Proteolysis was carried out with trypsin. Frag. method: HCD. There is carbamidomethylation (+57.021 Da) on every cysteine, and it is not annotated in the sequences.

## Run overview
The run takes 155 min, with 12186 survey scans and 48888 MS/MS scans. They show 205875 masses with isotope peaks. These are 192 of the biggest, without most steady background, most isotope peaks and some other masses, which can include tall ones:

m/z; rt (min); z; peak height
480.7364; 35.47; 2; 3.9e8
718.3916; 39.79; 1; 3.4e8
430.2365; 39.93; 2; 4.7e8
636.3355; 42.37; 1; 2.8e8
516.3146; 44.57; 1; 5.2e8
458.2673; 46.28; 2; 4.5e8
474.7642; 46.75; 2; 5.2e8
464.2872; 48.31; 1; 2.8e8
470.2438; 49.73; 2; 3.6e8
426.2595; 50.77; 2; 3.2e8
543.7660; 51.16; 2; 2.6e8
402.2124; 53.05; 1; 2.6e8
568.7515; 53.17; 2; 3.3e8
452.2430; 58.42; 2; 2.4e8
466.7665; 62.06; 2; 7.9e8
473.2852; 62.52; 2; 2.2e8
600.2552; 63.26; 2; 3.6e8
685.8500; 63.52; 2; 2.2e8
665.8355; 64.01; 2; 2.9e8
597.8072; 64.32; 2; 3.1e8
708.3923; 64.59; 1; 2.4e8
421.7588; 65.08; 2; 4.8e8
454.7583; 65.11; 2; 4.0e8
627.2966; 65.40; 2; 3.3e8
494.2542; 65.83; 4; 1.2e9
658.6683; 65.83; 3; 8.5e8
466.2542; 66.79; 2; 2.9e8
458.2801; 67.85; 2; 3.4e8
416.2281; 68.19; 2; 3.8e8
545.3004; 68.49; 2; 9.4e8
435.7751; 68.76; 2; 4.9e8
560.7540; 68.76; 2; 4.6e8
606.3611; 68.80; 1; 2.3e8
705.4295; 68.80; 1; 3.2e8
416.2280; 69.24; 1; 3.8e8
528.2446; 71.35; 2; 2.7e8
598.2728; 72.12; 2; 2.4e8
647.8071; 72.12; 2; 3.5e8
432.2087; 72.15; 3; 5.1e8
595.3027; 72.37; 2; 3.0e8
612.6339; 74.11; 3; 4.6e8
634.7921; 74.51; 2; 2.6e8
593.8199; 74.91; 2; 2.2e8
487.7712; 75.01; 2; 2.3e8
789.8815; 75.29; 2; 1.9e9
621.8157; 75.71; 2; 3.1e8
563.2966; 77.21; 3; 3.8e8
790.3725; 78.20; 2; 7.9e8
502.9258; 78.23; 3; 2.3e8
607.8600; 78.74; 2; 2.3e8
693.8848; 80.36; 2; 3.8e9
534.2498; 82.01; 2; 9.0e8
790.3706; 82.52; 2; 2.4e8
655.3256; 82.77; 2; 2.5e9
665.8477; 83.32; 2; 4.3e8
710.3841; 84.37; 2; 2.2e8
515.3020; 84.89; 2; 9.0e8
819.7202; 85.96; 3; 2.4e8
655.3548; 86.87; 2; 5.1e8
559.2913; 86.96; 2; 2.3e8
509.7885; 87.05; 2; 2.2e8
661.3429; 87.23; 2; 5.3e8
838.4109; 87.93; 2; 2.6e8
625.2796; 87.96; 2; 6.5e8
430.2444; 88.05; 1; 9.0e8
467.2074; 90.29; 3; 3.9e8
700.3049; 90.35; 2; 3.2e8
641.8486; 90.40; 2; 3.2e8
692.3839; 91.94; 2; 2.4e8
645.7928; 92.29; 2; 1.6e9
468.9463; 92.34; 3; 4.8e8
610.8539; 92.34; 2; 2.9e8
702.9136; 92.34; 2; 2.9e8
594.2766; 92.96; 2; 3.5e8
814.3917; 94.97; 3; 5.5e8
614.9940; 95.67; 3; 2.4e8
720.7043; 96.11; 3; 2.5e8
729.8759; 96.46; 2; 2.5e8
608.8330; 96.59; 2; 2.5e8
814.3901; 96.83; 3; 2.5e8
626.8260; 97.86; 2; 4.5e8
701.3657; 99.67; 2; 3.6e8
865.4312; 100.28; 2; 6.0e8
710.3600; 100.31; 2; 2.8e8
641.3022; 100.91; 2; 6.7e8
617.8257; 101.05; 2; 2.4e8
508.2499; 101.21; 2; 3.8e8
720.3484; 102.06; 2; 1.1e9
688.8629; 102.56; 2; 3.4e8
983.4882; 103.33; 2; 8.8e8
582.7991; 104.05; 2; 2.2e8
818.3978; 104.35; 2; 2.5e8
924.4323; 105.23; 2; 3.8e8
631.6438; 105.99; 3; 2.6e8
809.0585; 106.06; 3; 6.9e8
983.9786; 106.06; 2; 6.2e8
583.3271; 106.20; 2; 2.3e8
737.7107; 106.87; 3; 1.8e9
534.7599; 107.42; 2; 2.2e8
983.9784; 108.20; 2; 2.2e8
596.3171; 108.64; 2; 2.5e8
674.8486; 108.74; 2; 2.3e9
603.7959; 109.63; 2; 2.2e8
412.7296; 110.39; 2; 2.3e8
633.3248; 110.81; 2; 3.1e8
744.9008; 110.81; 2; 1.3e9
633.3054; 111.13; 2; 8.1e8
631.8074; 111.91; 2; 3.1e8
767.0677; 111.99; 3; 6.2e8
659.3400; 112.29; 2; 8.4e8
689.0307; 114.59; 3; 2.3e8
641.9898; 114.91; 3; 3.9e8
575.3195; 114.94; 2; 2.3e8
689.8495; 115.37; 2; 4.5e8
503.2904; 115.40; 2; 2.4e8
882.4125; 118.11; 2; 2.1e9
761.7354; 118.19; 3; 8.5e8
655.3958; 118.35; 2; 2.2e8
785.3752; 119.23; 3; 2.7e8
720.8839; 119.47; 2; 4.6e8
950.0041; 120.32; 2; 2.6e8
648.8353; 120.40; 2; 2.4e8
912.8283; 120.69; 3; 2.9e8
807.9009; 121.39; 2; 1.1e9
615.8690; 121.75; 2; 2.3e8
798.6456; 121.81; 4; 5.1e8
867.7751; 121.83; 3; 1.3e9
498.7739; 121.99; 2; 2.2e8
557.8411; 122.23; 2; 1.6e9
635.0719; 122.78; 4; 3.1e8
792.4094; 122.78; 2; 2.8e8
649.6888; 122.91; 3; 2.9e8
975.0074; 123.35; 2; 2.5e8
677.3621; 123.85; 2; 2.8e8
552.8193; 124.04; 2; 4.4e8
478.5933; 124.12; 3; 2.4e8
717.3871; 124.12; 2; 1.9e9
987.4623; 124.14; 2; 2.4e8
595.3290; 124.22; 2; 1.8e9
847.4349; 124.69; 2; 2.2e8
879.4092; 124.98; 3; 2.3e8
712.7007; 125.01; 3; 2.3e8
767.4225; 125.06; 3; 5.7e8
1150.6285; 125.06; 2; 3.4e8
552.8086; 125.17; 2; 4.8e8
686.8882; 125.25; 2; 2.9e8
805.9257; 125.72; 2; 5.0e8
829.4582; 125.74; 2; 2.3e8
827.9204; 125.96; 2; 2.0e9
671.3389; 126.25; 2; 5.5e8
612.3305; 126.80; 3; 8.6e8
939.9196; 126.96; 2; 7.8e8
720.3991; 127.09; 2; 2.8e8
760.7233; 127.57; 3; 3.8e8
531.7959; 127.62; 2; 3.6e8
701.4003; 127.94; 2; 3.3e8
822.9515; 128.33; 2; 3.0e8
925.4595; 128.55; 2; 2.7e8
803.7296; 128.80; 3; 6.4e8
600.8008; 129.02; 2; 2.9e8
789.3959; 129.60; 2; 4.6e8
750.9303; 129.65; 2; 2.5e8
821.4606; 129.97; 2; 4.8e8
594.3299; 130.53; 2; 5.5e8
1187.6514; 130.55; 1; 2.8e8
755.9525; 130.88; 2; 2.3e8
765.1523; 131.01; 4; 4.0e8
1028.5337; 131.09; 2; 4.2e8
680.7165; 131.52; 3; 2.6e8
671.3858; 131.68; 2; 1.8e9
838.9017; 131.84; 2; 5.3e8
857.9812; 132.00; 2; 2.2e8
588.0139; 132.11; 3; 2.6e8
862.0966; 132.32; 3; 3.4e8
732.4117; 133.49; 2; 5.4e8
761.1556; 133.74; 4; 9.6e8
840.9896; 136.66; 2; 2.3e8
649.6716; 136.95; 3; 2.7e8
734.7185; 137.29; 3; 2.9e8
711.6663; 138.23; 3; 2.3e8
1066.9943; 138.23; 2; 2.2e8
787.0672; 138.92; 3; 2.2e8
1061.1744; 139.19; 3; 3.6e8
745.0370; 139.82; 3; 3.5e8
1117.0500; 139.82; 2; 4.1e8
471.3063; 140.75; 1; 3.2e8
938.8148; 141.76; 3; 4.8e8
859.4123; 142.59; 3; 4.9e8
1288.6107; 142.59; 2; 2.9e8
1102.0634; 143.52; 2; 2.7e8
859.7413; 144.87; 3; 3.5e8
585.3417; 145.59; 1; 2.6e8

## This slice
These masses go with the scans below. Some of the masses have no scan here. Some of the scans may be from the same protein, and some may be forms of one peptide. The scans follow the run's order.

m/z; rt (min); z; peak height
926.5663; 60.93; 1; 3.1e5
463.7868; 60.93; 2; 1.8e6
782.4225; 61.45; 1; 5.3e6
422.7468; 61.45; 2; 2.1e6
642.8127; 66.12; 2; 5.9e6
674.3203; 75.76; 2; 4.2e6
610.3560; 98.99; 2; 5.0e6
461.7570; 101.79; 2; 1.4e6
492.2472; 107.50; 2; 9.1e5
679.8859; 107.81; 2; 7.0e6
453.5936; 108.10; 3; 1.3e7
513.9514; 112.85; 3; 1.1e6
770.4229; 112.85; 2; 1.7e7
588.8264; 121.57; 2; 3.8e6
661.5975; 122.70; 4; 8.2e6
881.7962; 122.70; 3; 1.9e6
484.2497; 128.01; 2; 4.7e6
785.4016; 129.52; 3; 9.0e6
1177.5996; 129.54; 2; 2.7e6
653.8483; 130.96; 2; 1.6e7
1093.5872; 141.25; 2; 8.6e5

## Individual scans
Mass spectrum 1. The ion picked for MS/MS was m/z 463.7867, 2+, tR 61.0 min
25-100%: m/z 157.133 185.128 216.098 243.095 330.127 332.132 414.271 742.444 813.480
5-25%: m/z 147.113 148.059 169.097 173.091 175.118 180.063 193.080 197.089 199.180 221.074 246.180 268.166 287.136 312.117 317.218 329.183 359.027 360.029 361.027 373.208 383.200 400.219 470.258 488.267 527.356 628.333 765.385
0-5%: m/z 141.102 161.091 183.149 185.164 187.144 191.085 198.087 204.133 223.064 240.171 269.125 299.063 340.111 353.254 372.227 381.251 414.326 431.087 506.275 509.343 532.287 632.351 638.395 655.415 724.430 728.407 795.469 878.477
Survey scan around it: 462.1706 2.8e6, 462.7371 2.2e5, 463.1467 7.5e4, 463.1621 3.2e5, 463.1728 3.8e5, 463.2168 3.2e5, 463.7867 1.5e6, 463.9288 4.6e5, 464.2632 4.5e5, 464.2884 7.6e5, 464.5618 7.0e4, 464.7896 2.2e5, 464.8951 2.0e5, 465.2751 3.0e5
Fragment assignments: 141.102 int(PA-CO), 147.113 y1, 157.133 a2, 169.097 int(PA), 185.128 b2, 198.087 int(SQ-H2O), 216.098 int(SQ), 246.180 y2, 268.166 int(PAV), 269.125 int(ASQ-H2O), 287.136 int(ASQ), 317.218 y3, 329.183 int(SQI), 381.251 int(IPAV), 400.219 b4, 414.271 y4, 527.356 y5, 655.415 y6, 724.430 y7-H2O, 742.444 y7, 795.469 y8-H2O, 813.480 y8
Interpretation: IASQIPAVK - 99%
From: Type I restriction enzyme endonuclease subunit (hsdR, Q6MH63)
Probably co-isolated: LLTSPLHSAPPEK (3+), giving 373.208 y3, 470.258 y4, 628.333 y6, 765.385 y7, 878.477 y8

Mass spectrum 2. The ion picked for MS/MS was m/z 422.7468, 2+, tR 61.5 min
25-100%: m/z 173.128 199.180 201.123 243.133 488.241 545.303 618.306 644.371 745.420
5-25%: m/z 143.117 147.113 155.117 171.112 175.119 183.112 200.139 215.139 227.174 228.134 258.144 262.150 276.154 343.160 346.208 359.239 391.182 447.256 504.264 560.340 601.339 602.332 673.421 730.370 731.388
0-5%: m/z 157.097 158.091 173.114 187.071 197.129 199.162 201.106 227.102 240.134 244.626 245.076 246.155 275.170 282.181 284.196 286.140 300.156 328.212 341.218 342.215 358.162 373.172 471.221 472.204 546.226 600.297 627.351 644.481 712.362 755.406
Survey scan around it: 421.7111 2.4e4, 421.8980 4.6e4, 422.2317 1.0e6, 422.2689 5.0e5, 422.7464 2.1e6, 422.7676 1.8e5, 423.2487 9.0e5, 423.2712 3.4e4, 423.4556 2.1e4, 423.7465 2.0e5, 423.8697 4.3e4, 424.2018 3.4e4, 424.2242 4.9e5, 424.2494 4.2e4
Fragment assignments: 157.097 int(VG), 158.091 y1-NH3, 173.128 a2, 175.119 y1, 183.112 b2-H2O, 187.071 int(GE), 201.123 b2, 215.139 int(EL-CO), 240.134 int(TVG-H2O), 243.133 int(EL), 246.155 y2, 258.144 int(TVG), 282.181 b3-H2O, 286.140 int(VGE), 300.156 int(GEL), 342.215 y3-NH3, 359.239 y3, 545.303 y5, 644.371 y6, 745.420 y7
Interpretation: VTVGELAR - 99%
From: Capsular polysaccharide synthesis enzyme Cap5F (capF, Q6MME1)

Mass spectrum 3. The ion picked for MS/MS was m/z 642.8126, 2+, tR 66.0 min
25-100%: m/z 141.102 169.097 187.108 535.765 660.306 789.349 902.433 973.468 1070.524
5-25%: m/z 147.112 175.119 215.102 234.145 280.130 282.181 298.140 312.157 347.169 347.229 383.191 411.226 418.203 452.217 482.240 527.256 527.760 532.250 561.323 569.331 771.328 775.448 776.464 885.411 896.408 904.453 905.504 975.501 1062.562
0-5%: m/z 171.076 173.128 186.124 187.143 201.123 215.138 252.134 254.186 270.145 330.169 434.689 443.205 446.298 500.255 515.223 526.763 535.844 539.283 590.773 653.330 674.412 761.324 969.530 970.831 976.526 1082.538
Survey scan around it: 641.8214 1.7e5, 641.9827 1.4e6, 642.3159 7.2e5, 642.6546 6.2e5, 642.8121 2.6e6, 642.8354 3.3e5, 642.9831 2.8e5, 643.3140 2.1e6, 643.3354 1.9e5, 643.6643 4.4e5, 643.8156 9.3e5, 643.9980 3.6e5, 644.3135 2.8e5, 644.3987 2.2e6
Fragment assignments: 141.102 int(PA-CO), 169.097 int(PA), 175.119 y1, 187.108 a2, 215.102 b2, 282.181 int(PAI), 312.157 b3, 347.169 y3, 383.191 b4, 411.226 int(PAIE), 418.203 y4, 443.205 y8-NH3^2, 515.223 y5-NH3, 526.763 y10-H2O^2, 527.256 y10-NH3^2, 527.760 y10-NH3^2+i, 532.250 y5, 535.765 y10^2, 539.283 int(PAIEQ), 653.330 int(PAIEQN), 660.306 y6, 771.328 y7-H2O, 789.349 y7, 885.411 y8-NH3, 902.433 y8, 973.468 y9, 1070.524 y10
Interpretation: DVPAIEQNAGDR - 99%
From: Transporter (Bd2546, Q6MK65)

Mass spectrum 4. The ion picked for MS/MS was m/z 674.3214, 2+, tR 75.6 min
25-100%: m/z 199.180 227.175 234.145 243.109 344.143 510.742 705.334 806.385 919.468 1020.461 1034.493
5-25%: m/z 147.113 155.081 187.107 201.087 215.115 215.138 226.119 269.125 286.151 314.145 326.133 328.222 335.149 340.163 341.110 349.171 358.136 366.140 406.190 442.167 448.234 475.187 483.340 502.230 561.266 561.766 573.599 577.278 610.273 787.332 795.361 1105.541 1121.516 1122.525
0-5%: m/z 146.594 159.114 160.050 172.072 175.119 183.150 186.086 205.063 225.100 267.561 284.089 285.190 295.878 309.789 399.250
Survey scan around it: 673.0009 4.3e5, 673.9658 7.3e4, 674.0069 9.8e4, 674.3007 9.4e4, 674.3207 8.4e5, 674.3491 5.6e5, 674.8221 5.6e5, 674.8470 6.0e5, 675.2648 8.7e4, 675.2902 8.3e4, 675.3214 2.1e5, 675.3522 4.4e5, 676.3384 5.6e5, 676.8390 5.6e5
Fragment assignments: 172.072 int(GN), 175.119 y1, 186.086 int(NA), 215.115 a3, 215.138 int(LT), 225.100 b3-H2O, 243.109 b3, 286.151 a4, 314.145 b4, 335.149 y2, 358.136 int(GNAD), 448.234 y3, 577.278 y4, 705.334 y5, 806.385 y6, 919.468 y7, 1034.493 y8, 1105.541 y9
Interpretation: AGNADLTQELCR - 99%
From: Capsular polysaccharide synthesis enzyme Cap5F (capF, Q6MME1)

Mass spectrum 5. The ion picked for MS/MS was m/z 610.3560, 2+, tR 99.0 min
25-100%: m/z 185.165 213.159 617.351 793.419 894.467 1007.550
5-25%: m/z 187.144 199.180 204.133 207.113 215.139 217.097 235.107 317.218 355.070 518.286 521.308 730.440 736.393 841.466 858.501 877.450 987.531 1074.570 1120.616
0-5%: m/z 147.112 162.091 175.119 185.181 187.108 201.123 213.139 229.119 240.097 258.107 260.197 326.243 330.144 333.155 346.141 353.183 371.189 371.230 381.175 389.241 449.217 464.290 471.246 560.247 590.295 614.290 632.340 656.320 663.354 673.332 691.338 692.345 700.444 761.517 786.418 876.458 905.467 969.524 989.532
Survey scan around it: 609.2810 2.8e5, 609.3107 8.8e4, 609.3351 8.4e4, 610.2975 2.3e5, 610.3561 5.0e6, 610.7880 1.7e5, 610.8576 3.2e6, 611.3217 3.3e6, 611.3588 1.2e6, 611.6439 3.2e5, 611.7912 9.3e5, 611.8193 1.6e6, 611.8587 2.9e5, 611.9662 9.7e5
Fragment assignments: 147.112 y1, 185.165 a2, 187.108 y2-NH3, 187.144 int(IT-CO), 204.133 y2, 213.159 b2, 215.139 int(IT), 317.218 y3, 326.243 b3, 333.155 int(QGF), 464.290 y4, 521.308 y5, 632.340 y6-NH3, 736.393 y7, 793.419 y8, 876.458 y9-H2O, 894.467 y9, 989.532 y10-H2O, 1007.550 y10
Interpretation: VLITGSQGFLGK - 99%
From: Capsular polysaccharide synthesis enzyme Cap5F (capF, Q6MME1)
Probably co-isolated: FSEQIVEELK (2+), giving 235.107 b2, 260.197 y2, 389.241 y3, 617.351 y5, 987.531 y8, 1074.570 y9

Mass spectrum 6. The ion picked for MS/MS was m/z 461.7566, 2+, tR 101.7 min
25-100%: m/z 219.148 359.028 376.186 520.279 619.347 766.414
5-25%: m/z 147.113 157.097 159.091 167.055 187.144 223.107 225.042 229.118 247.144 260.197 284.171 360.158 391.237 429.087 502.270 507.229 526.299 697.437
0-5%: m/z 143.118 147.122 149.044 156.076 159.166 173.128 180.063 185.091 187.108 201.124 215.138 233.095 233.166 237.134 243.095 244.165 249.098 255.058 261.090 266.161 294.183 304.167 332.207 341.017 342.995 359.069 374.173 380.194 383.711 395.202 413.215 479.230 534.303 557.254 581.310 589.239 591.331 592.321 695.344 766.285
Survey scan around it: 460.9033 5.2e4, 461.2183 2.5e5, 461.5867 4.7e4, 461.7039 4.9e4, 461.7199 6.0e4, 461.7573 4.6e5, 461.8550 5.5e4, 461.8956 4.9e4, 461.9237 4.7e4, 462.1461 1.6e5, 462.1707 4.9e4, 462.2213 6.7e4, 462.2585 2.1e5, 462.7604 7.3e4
Fragment assignments: 147.113 y1, 157.097 b2, 260.197 y2, 304.167 b3, 360.158 int(VEM), 374.173 int(EML), 376.186 int(FVE), 383.711 y6^2, 391.237 y3, 502.270 y4-H2O, 507.229 int(FVEM), 520.279 y4, 619.347 y5, 766.414 y6
Interpretation: GVFVEMLK - 99%
From: Capsular polysaccharide synthesis enzyme Cap5F (capF, Q6MME1)

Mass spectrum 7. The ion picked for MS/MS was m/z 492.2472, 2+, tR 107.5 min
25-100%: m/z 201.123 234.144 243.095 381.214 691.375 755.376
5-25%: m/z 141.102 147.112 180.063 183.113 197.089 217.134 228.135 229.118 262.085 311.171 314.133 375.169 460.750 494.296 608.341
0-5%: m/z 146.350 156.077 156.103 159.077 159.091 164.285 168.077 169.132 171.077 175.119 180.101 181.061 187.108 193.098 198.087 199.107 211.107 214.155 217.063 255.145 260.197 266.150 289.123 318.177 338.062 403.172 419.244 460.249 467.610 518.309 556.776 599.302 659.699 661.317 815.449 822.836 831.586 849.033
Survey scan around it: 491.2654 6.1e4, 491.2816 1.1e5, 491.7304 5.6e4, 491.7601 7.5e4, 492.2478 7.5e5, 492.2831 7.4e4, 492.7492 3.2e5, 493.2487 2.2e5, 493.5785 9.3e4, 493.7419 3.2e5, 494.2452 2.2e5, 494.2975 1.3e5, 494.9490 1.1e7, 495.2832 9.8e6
Fragment assignments: 147.112 y1, 201.123 a2, 211.107 b2-H2O, 228.135 int(NL), 229.118 b2, 234.144 y2, 262.085 int(M[Oxidation]N), 375.169 int(LM[Oxidation]N), 381.214 y3, 460.249 precursor-CH4SO^2, 494.296 y4, 608.341 y5, 691.375 y6-CH4SO, 755.376 y6
Interpretation: DLM[Oxidation]NLFSK - 99%
From: Transporter (Bd2546, Q6MK65)

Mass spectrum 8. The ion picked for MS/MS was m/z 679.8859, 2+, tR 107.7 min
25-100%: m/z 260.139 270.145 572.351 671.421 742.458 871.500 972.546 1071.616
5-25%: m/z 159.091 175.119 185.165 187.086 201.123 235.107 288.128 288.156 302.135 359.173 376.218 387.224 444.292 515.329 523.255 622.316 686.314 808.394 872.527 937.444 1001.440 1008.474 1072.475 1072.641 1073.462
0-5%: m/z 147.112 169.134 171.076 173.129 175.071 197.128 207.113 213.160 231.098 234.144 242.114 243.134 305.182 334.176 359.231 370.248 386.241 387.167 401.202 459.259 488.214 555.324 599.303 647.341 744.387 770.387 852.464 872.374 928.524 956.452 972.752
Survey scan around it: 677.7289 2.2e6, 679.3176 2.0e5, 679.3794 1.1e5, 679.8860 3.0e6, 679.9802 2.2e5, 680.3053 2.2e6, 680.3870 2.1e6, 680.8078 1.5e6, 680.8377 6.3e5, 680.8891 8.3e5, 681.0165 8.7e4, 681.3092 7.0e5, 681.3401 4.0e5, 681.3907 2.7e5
Fragment assignments: 173.129 int(SL-CO), 175.071 b2, 175.119 y1, 185.165 int(LV-CO), 201.123 int(SL), 213.160 int(LV), 231.098 int(TE), 270.145 b3-H2O, 288.156 b3, 302.135 int(TEA), 359.231 a4, 370.248 y3-NH3, 387.224 b4, 401.202 int(VTEA), 444.292 y4, 515.329 y5, 555.324 y6-NH3, 572.351 y6, 599.303 b6-H2O, 671.421 y7, 742.458 y8, 871.500 y9, 972.546 y10, 1071.616 y11
Interpretation: SSLVTEAVGAGLVR - 99%
From: Capsular polysaccharide synthesis enzyme Cap5F (capF, Q6MME1)

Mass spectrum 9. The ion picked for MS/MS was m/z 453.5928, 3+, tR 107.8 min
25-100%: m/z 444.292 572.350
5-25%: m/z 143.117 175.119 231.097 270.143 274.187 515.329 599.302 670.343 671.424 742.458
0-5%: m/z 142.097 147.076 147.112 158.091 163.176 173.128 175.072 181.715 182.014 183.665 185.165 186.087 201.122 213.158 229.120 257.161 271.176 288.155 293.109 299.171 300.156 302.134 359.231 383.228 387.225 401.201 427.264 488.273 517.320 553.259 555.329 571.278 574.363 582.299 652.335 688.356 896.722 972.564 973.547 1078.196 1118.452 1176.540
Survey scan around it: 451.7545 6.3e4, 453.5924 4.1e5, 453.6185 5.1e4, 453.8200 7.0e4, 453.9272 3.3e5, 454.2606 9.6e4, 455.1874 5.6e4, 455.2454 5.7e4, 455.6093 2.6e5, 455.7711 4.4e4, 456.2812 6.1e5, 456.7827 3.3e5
The same neutral mass as scan 8, in a different charge state and at about the same time. Recurring here: scan 8's b3, b4, y1, y4, y5, y6, y7 and y8.
Fragment assignments: 147.076 a2, 158.091 y1-NH3, 173.128 int(SL-CO), 175.072 b2, 175.119 y1, 186.087 int(GAG), 201.122 int(SL), 231.097 int(TE), 257.161 y2-NH3, 270.143 b3-H2O, 274.187 y2, 288.155 b3, 299.171 int(AVGA), 300.156 int(EAV), 302.134 int(TEA), 359.231 a4, 387.225 b4, 401.201 int(VTEA), 427.264 y4-NH3, 444.292 y4, 488.273 b5, 515.329 y5, 555.329 y6-NH3, 572.350 y6, 599.302 b6-H2O, 670.343 b7-H2O, 671.424 y7, 688.356 b7, 742.458 y8
Interpretation: SSLVTEAVGAGLVR - 99%
From: Capsular polysaccharide synthesis enzyme Cap5F (capF, Q6MME1)

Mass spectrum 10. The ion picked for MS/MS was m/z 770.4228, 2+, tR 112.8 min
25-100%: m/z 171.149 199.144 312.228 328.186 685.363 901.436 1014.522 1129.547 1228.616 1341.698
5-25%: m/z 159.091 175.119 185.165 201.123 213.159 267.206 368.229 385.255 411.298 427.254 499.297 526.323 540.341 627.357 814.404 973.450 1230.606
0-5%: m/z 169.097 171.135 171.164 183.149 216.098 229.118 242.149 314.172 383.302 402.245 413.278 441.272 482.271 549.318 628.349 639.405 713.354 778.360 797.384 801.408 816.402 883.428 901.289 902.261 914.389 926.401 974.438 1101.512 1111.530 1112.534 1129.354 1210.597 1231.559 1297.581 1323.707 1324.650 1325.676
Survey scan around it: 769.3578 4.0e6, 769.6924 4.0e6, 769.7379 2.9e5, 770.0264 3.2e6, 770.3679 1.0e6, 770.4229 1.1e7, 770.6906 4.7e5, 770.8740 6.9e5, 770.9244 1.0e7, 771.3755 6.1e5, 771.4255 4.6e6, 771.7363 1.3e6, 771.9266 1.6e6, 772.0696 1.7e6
Fragment assignments: 171.149 a2, 175.119 y1, 185.165 int(VL-CO), 199.144 b2, 201.123 int(IS), 213.159 int(VL), 229.118 int(DI), 312.228 b3, 328.186 int(LVD), 368.229 y3-NH3, 383.302 a4, 385.255 y3, 411.298 b4, 427.254 int(VLVD), 441.272 int(LVDI), 482.271 y4-NH3, 499.297 y4, 526.323 b5, 639.405 b6, 685.363 y6, 797.384 y7-NH3, 814.404 y7, 883.428 y8-H2O, 901.436 y8, 1014.522 y9, 1111.530 y10-H2O, 1112.534 y10-H2O+i, 1129.547 y10, 1210.597 y11-H2O, 1228.616 y11, 1341.698 y12
Interpretation: VVLVDISEGENPIR - 99%
From: Transporter (Bd2546, Q6MK65)

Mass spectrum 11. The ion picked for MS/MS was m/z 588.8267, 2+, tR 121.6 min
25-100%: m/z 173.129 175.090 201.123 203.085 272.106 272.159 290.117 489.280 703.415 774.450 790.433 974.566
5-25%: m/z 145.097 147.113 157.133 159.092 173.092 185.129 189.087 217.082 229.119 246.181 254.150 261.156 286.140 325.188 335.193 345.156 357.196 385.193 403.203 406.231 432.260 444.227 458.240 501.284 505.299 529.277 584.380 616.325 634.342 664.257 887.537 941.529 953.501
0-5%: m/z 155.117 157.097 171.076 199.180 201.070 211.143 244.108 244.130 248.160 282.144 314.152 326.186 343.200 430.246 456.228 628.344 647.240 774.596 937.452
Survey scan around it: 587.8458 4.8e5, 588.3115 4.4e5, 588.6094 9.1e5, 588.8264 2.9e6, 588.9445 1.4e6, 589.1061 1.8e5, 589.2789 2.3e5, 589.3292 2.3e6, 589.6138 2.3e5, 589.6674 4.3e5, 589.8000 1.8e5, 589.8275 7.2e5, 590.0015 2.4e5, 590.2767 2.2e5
Fragment assignments: 147.113 y1, 157.133 int(LA-CO), 159.092 immonium W, 173.129 int(SL-CO), 175.090 a2, 185.129 int(LA), 201.123 int(SL), 203.085 b2, 244.108 int(GW), 246.181 y2, 254.150 int(SLA-H2O), 272.106 b3-H2O, 272.159 int(SLA), 290.117 b3, 345.156 int(TGW), 385.193 b4-H2O, 403.203 b4, 432.260 y3, 444.227 int(TGWV), 456.228 b5-H2O, 458.240 int(ITGW), 489.280 y4, 703.415 y6, 774.450 y7, 887.537 y8, 974.566 y9
Interpretation: AMSLAITGWVK - 99%
From: Transporter (Bd2546, Q6MK65)
Probably co-isolated: SEEGNFFYGVEVASTK (3+), giving 217.082 b2, 248.160 y2, 335.193 y3, 406.231 y4, 505.299 y5, 634.342 y6, 664.257 b6, 790.433 y8

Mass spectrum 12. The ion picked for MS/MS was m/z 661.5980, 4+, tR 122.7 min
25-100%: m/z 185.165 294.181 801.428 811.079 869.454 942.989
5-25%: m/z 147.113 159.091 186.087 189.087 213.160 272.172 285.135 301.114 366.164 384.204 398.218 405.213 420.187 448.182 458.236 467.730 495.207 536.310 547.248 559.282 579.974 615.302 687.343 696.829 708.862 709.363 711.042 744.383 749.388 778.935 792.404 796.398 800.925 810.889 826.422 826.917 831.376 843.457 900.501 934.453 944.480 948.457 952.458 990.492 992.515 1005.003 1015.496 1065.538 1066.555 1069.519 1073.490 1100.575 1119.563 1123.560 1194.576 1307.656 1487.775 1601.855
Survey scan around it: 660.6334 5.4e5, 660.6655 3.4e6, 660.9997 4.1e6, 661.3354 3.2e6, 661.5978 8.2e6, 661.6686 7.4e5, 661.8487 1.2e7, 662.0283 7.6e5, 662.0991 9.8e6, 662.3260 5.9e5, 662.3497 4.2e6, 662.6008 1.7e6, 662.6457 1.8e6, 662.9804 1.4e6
Fragment assignments: 147.113 y1, 185.165 a2, 186.087 int(GGA), 213.160 b2, 285.135 int(FH), 294.181 y2, 301.114 int(GGAD), 384.204 int(VFH), 398.218 int(FHL), 405.213 y3-H2O, 536.310 y4, 579.974 y15^3, 708.862 y12^2, 709.363 y12^2+i, 711.042 y18^3, 744.383 y13^2, 749.388 b15^2, 792.404 y14-NH3^2, 800.925 y14^2, 801.428 y14^2+i, 811.079 y22^3, 869.454 y15^2, 942.989 y16^2, 990.492 y8, 992.515 y17^2, 1123.560 y19^2, 1487.775 y13
Interpretation: LVGGADFVFHLAGVNRPQNDLEFK - 99%
From: Capsular polysaccharide synthesis enzyme Cap5F (capF, Q6MME1)
Probably co-isolated: DTLWEVHALDLQTGEPR (3+), giving 272.172 y2, 458.236 y4, 559.282 y5, 687.343 y6, 952.458 b8, 1065.538 b9

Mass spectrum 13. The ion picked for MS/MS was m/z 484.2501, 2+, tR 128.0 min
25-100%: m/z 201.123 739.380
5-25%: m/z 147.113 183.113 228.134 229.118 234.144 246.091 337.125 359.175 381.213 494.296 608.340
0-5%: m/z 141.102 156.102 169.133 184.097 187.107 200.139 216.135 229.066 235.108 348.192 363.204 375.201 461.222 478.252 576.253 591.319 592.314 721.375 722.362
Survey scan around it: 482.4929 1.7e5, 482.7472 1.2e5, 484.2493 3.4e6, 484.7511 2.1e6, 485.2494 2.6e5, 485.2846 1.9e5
Relative to scan 7, the neutral mass is about 15.99 Da lighter. The peaks in common include that scan's b2, y1, y2, y3, y4 and y5. Shifted by that mass: that scan's y6 to 739.380.
Fragment assignments: 147.113 y1, 200.139 int(NL-CO), 201.123 a2, 216.135 y2-H2O, 228.134 int(NL), 229.118 b2, 234.144 y2, 235.108 int(FS), 246.091 int(MN), 348.192 int(LFS), 359.175 int(LMN), 363.204 y3-H2O, 375.201 int(NLF), 381.213 y3, 494.296 y4, 608.340 y5, 721.375 y6-H2O, 739.380 y6
Interpretation: DLMNLFSK - 99%
From: Transporter (Bd2546, Q6MK65)

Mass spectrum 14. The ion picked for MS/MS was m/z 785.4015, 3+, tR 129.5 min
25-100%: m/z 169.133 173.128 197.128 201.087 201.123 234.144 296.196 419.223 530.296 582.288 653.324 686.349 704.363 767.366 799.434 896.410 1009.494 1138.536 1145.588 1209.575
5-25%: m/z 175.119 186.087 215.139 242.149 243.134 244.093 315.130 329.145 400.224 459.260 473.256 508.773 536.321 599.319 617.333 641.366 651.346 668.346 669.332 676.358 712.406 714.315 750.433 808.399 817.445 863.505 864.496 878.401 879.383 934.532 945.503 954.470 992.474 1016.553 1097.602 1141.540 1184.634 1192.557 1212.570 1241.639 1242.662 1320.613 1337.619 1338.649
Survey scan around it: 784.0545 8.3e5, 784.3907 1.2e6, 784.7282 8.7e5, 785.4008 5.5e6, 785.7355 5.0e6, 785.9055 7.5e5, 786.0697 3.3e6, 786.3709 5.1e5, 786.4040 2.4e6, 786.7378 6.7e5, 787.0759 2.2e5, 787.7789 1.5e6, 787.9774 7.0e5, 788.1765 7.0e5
Fragment assignments: 169.133 int(PV-CO), 173.128 a2, 186.087 int(NA), 197.128 int(PV), 201.087 int(AE), 201.123 b2, 215.139 int(EL-CO), 234.144 y2, 242.149 int(IQ), 243.134 int(EL), 244.093 int(EN), 296.196 int(PVV), 315.130 int(ENA), 329.145 int(QAE), 419.223 y4, 459.260 int(PVVY), 530.296 int(PVVYA), 582.288 y5, 641.366 b6-H2O, 653.324 y6, 712.406 b7-H2O, 767.366 y7, 799.434 b8-H2O, 817.445 b8, 878.401 y8-H2O, 879.383 y8-NH3, 896.410 y8, 992.474 y9-NH3, 1009.494 y9, 1138.536 y10, 1209.575 y11, 1320.613 y12-NH3, 1337.619 y12
Interpretation: SIPVVYASSIQAELENAYGQSK - 99%
From: Capsular polysaccharide synthesis enzyme Cap5F (capF, Q6MME1)

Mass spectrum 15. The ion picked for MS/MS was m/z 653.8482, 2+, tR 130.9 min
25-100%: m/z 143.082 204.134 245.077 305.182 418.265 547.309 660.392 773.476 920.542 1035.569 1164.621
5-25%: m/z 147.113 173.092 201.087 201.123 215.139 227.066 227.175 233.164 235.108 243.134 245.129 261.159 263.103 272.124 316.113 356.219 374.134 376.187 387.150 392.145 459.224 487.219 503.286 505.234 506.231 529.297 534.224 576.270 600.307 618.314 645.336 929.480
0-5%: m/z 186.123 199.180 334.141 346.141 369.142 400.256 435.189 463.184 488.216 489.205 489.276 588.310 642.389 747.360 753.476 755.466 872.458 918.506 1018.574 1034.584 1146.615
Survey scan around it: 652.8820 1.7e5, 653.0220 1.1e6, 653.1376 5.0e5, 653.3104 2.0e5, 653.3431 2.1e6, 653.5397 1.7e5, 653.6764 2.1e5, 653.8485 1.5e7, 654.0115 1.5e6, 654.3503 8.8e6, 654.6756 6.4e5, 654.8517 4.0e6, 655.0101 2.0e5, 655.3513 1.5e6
Fragment assignments: 143.082 b2, 147.113 y1, 173.092 int(AE-CO), 186.123 y2-H2O, 199.180 int(LL-CO), 201.087 int(AE), 204.134 y2, 215.139 int(LT), 227.066 int(ED-H2O), 227.175 int(LL), 233.164 int(FL-CO), 235.108 int(DF-CO), 243.134 int(LE), 245.077 int(ED), 261.159 int(FL), 263.103 int(DF), 272.124 b3, 305.182 y3, 316.113 int(AED), 356.219 int(LLE), 369.142 b4-H2O, 374.134 int(EDF-H2O), 376.187 int(DFL), 387.150 b4, 392.145 int(EDF), 400.256 y4-H2O, 418.265 y4, 463.184 int(AEDF), 503.286 int(FLLE), 529.297 y5-H2O, 534.224 b5, 547.309 y5, 645.336 precursor-NH3^2, 660.392 y6, 755.466 y7-H2O, 773.476 y7, 920.542 y8, 1035.569 y9, 1164.621 y10
Interpretation: AAEDFLLELTGK - 99%
From: Capsular polysaccharide synthesis enzyme Cap5F (capF, Q6MME1)

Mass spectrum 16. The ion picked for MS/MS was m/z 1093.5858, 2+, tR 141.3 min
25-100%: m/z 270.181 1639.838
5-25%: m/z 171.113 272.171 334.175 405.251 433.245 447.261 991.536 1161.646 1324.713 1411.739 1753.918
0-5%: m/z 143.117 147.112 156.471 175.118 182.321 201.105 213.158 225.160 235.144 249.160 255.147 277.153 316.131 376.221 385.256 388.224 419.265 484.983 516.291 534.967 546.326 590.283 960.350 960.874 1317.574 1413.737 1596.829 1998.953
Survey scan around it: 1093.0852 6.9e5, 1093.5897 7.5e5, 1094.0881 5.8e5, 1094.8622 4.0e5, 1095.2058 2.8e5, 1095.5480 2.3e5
Fragment assignments: 143.117 a2, 171.113 b2, 175.118 y1, 249.160 int(YI-CO), 255.147 y2-NH3, 270.181 b3, 272.171 y2, 277.153 int(YI), 316.131 int(PMS), 334.175 int(AVY), 376.221 int(VYI), 385.256 y3, 405.251 a4, 433.245 b4, 447.261 int(AVYI), 516.291 y4, 546.326 b5, 991.536 y9, 1161.646 y11, 1324.713 y12, 1411.739 y13, 1639.838 y15
Interpretation: VAVYIPMSYGLGGFTLMIPR via the M+1 peak - 99%
From: Transporter (Bd2546, Q6MK65)

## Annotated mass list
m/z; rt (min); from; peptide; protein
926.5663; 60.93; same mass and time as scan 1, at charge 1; IASQIPAVK; hsdR
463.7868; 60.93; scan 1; IASQIPAVK; hsdR
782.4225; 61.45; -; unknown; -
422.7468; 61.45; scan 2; VTVGELAR; capF
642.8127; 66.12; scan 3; DVPAIEQNAGDR; Transporter (Q6MK65)
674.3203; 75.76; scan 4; AGNADLTQELCR; capF
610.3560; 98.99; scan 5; VLITGSQGFLGK; capF
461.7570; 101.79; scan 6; GVFVEMLK; capF
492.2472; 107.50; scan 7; DLM[Oxidation]NLFSK; Transporter (Q6MK65)
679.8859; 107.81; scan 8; SSLVTEAVGAGLVR; capF
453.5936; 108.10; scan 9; SSLVTEAVGAGLVR; capF
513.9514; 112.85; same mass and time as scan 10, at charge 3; VVLVDISEGENPIR; Transporter (Q6MK65)
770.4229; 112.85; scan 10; VVLVDISEGENPIR; Transporter (Q6MK65)
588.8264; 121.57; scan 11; AMSLAITGWVK; Transporter (Q6MK65)
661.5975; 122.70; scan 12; LVGGADFVFHLAGVNRPQNDLEFK; capF
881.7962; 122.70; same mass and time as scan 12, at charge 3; LVGGADFVFHLAGVNRPQNDLEFK; capF
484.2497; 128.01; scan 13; DLMNLFSK; Transporter (Q6MK65)
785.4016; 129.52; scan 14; SIPVVYASSIQAELENAYGQSK; capF
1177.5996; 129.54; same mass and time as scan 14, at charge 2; SIPVVYASSIQAELENAYGQSK; capF
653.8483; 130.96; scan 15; AAEDFLLELTGK; capF
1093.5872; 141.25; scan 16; VAVYIPMSYGLGGFTLMIPR via the M+1 peak; Transporter (Q6MK65)

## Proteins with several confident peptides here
- Scans 2, 4, 5, 6, 8, 9, 12, 14 and 15: 8 peptides of Capsular polysaccharide synthesis enzyme Cap5F (capF, Q6MME1). These scans cover residues 3-14, 43-78, 86-107, 109-120, 200-207, 217-230 and 257-264 of its 366 residues.
- Scans 3, 7, 10, 11, 13 and 16: 5 peptides of Transporter (Bd2546, Q6MK65). These scans cover residues 127-134, 144-157, 169-200 and 213-223 of its 232 residues.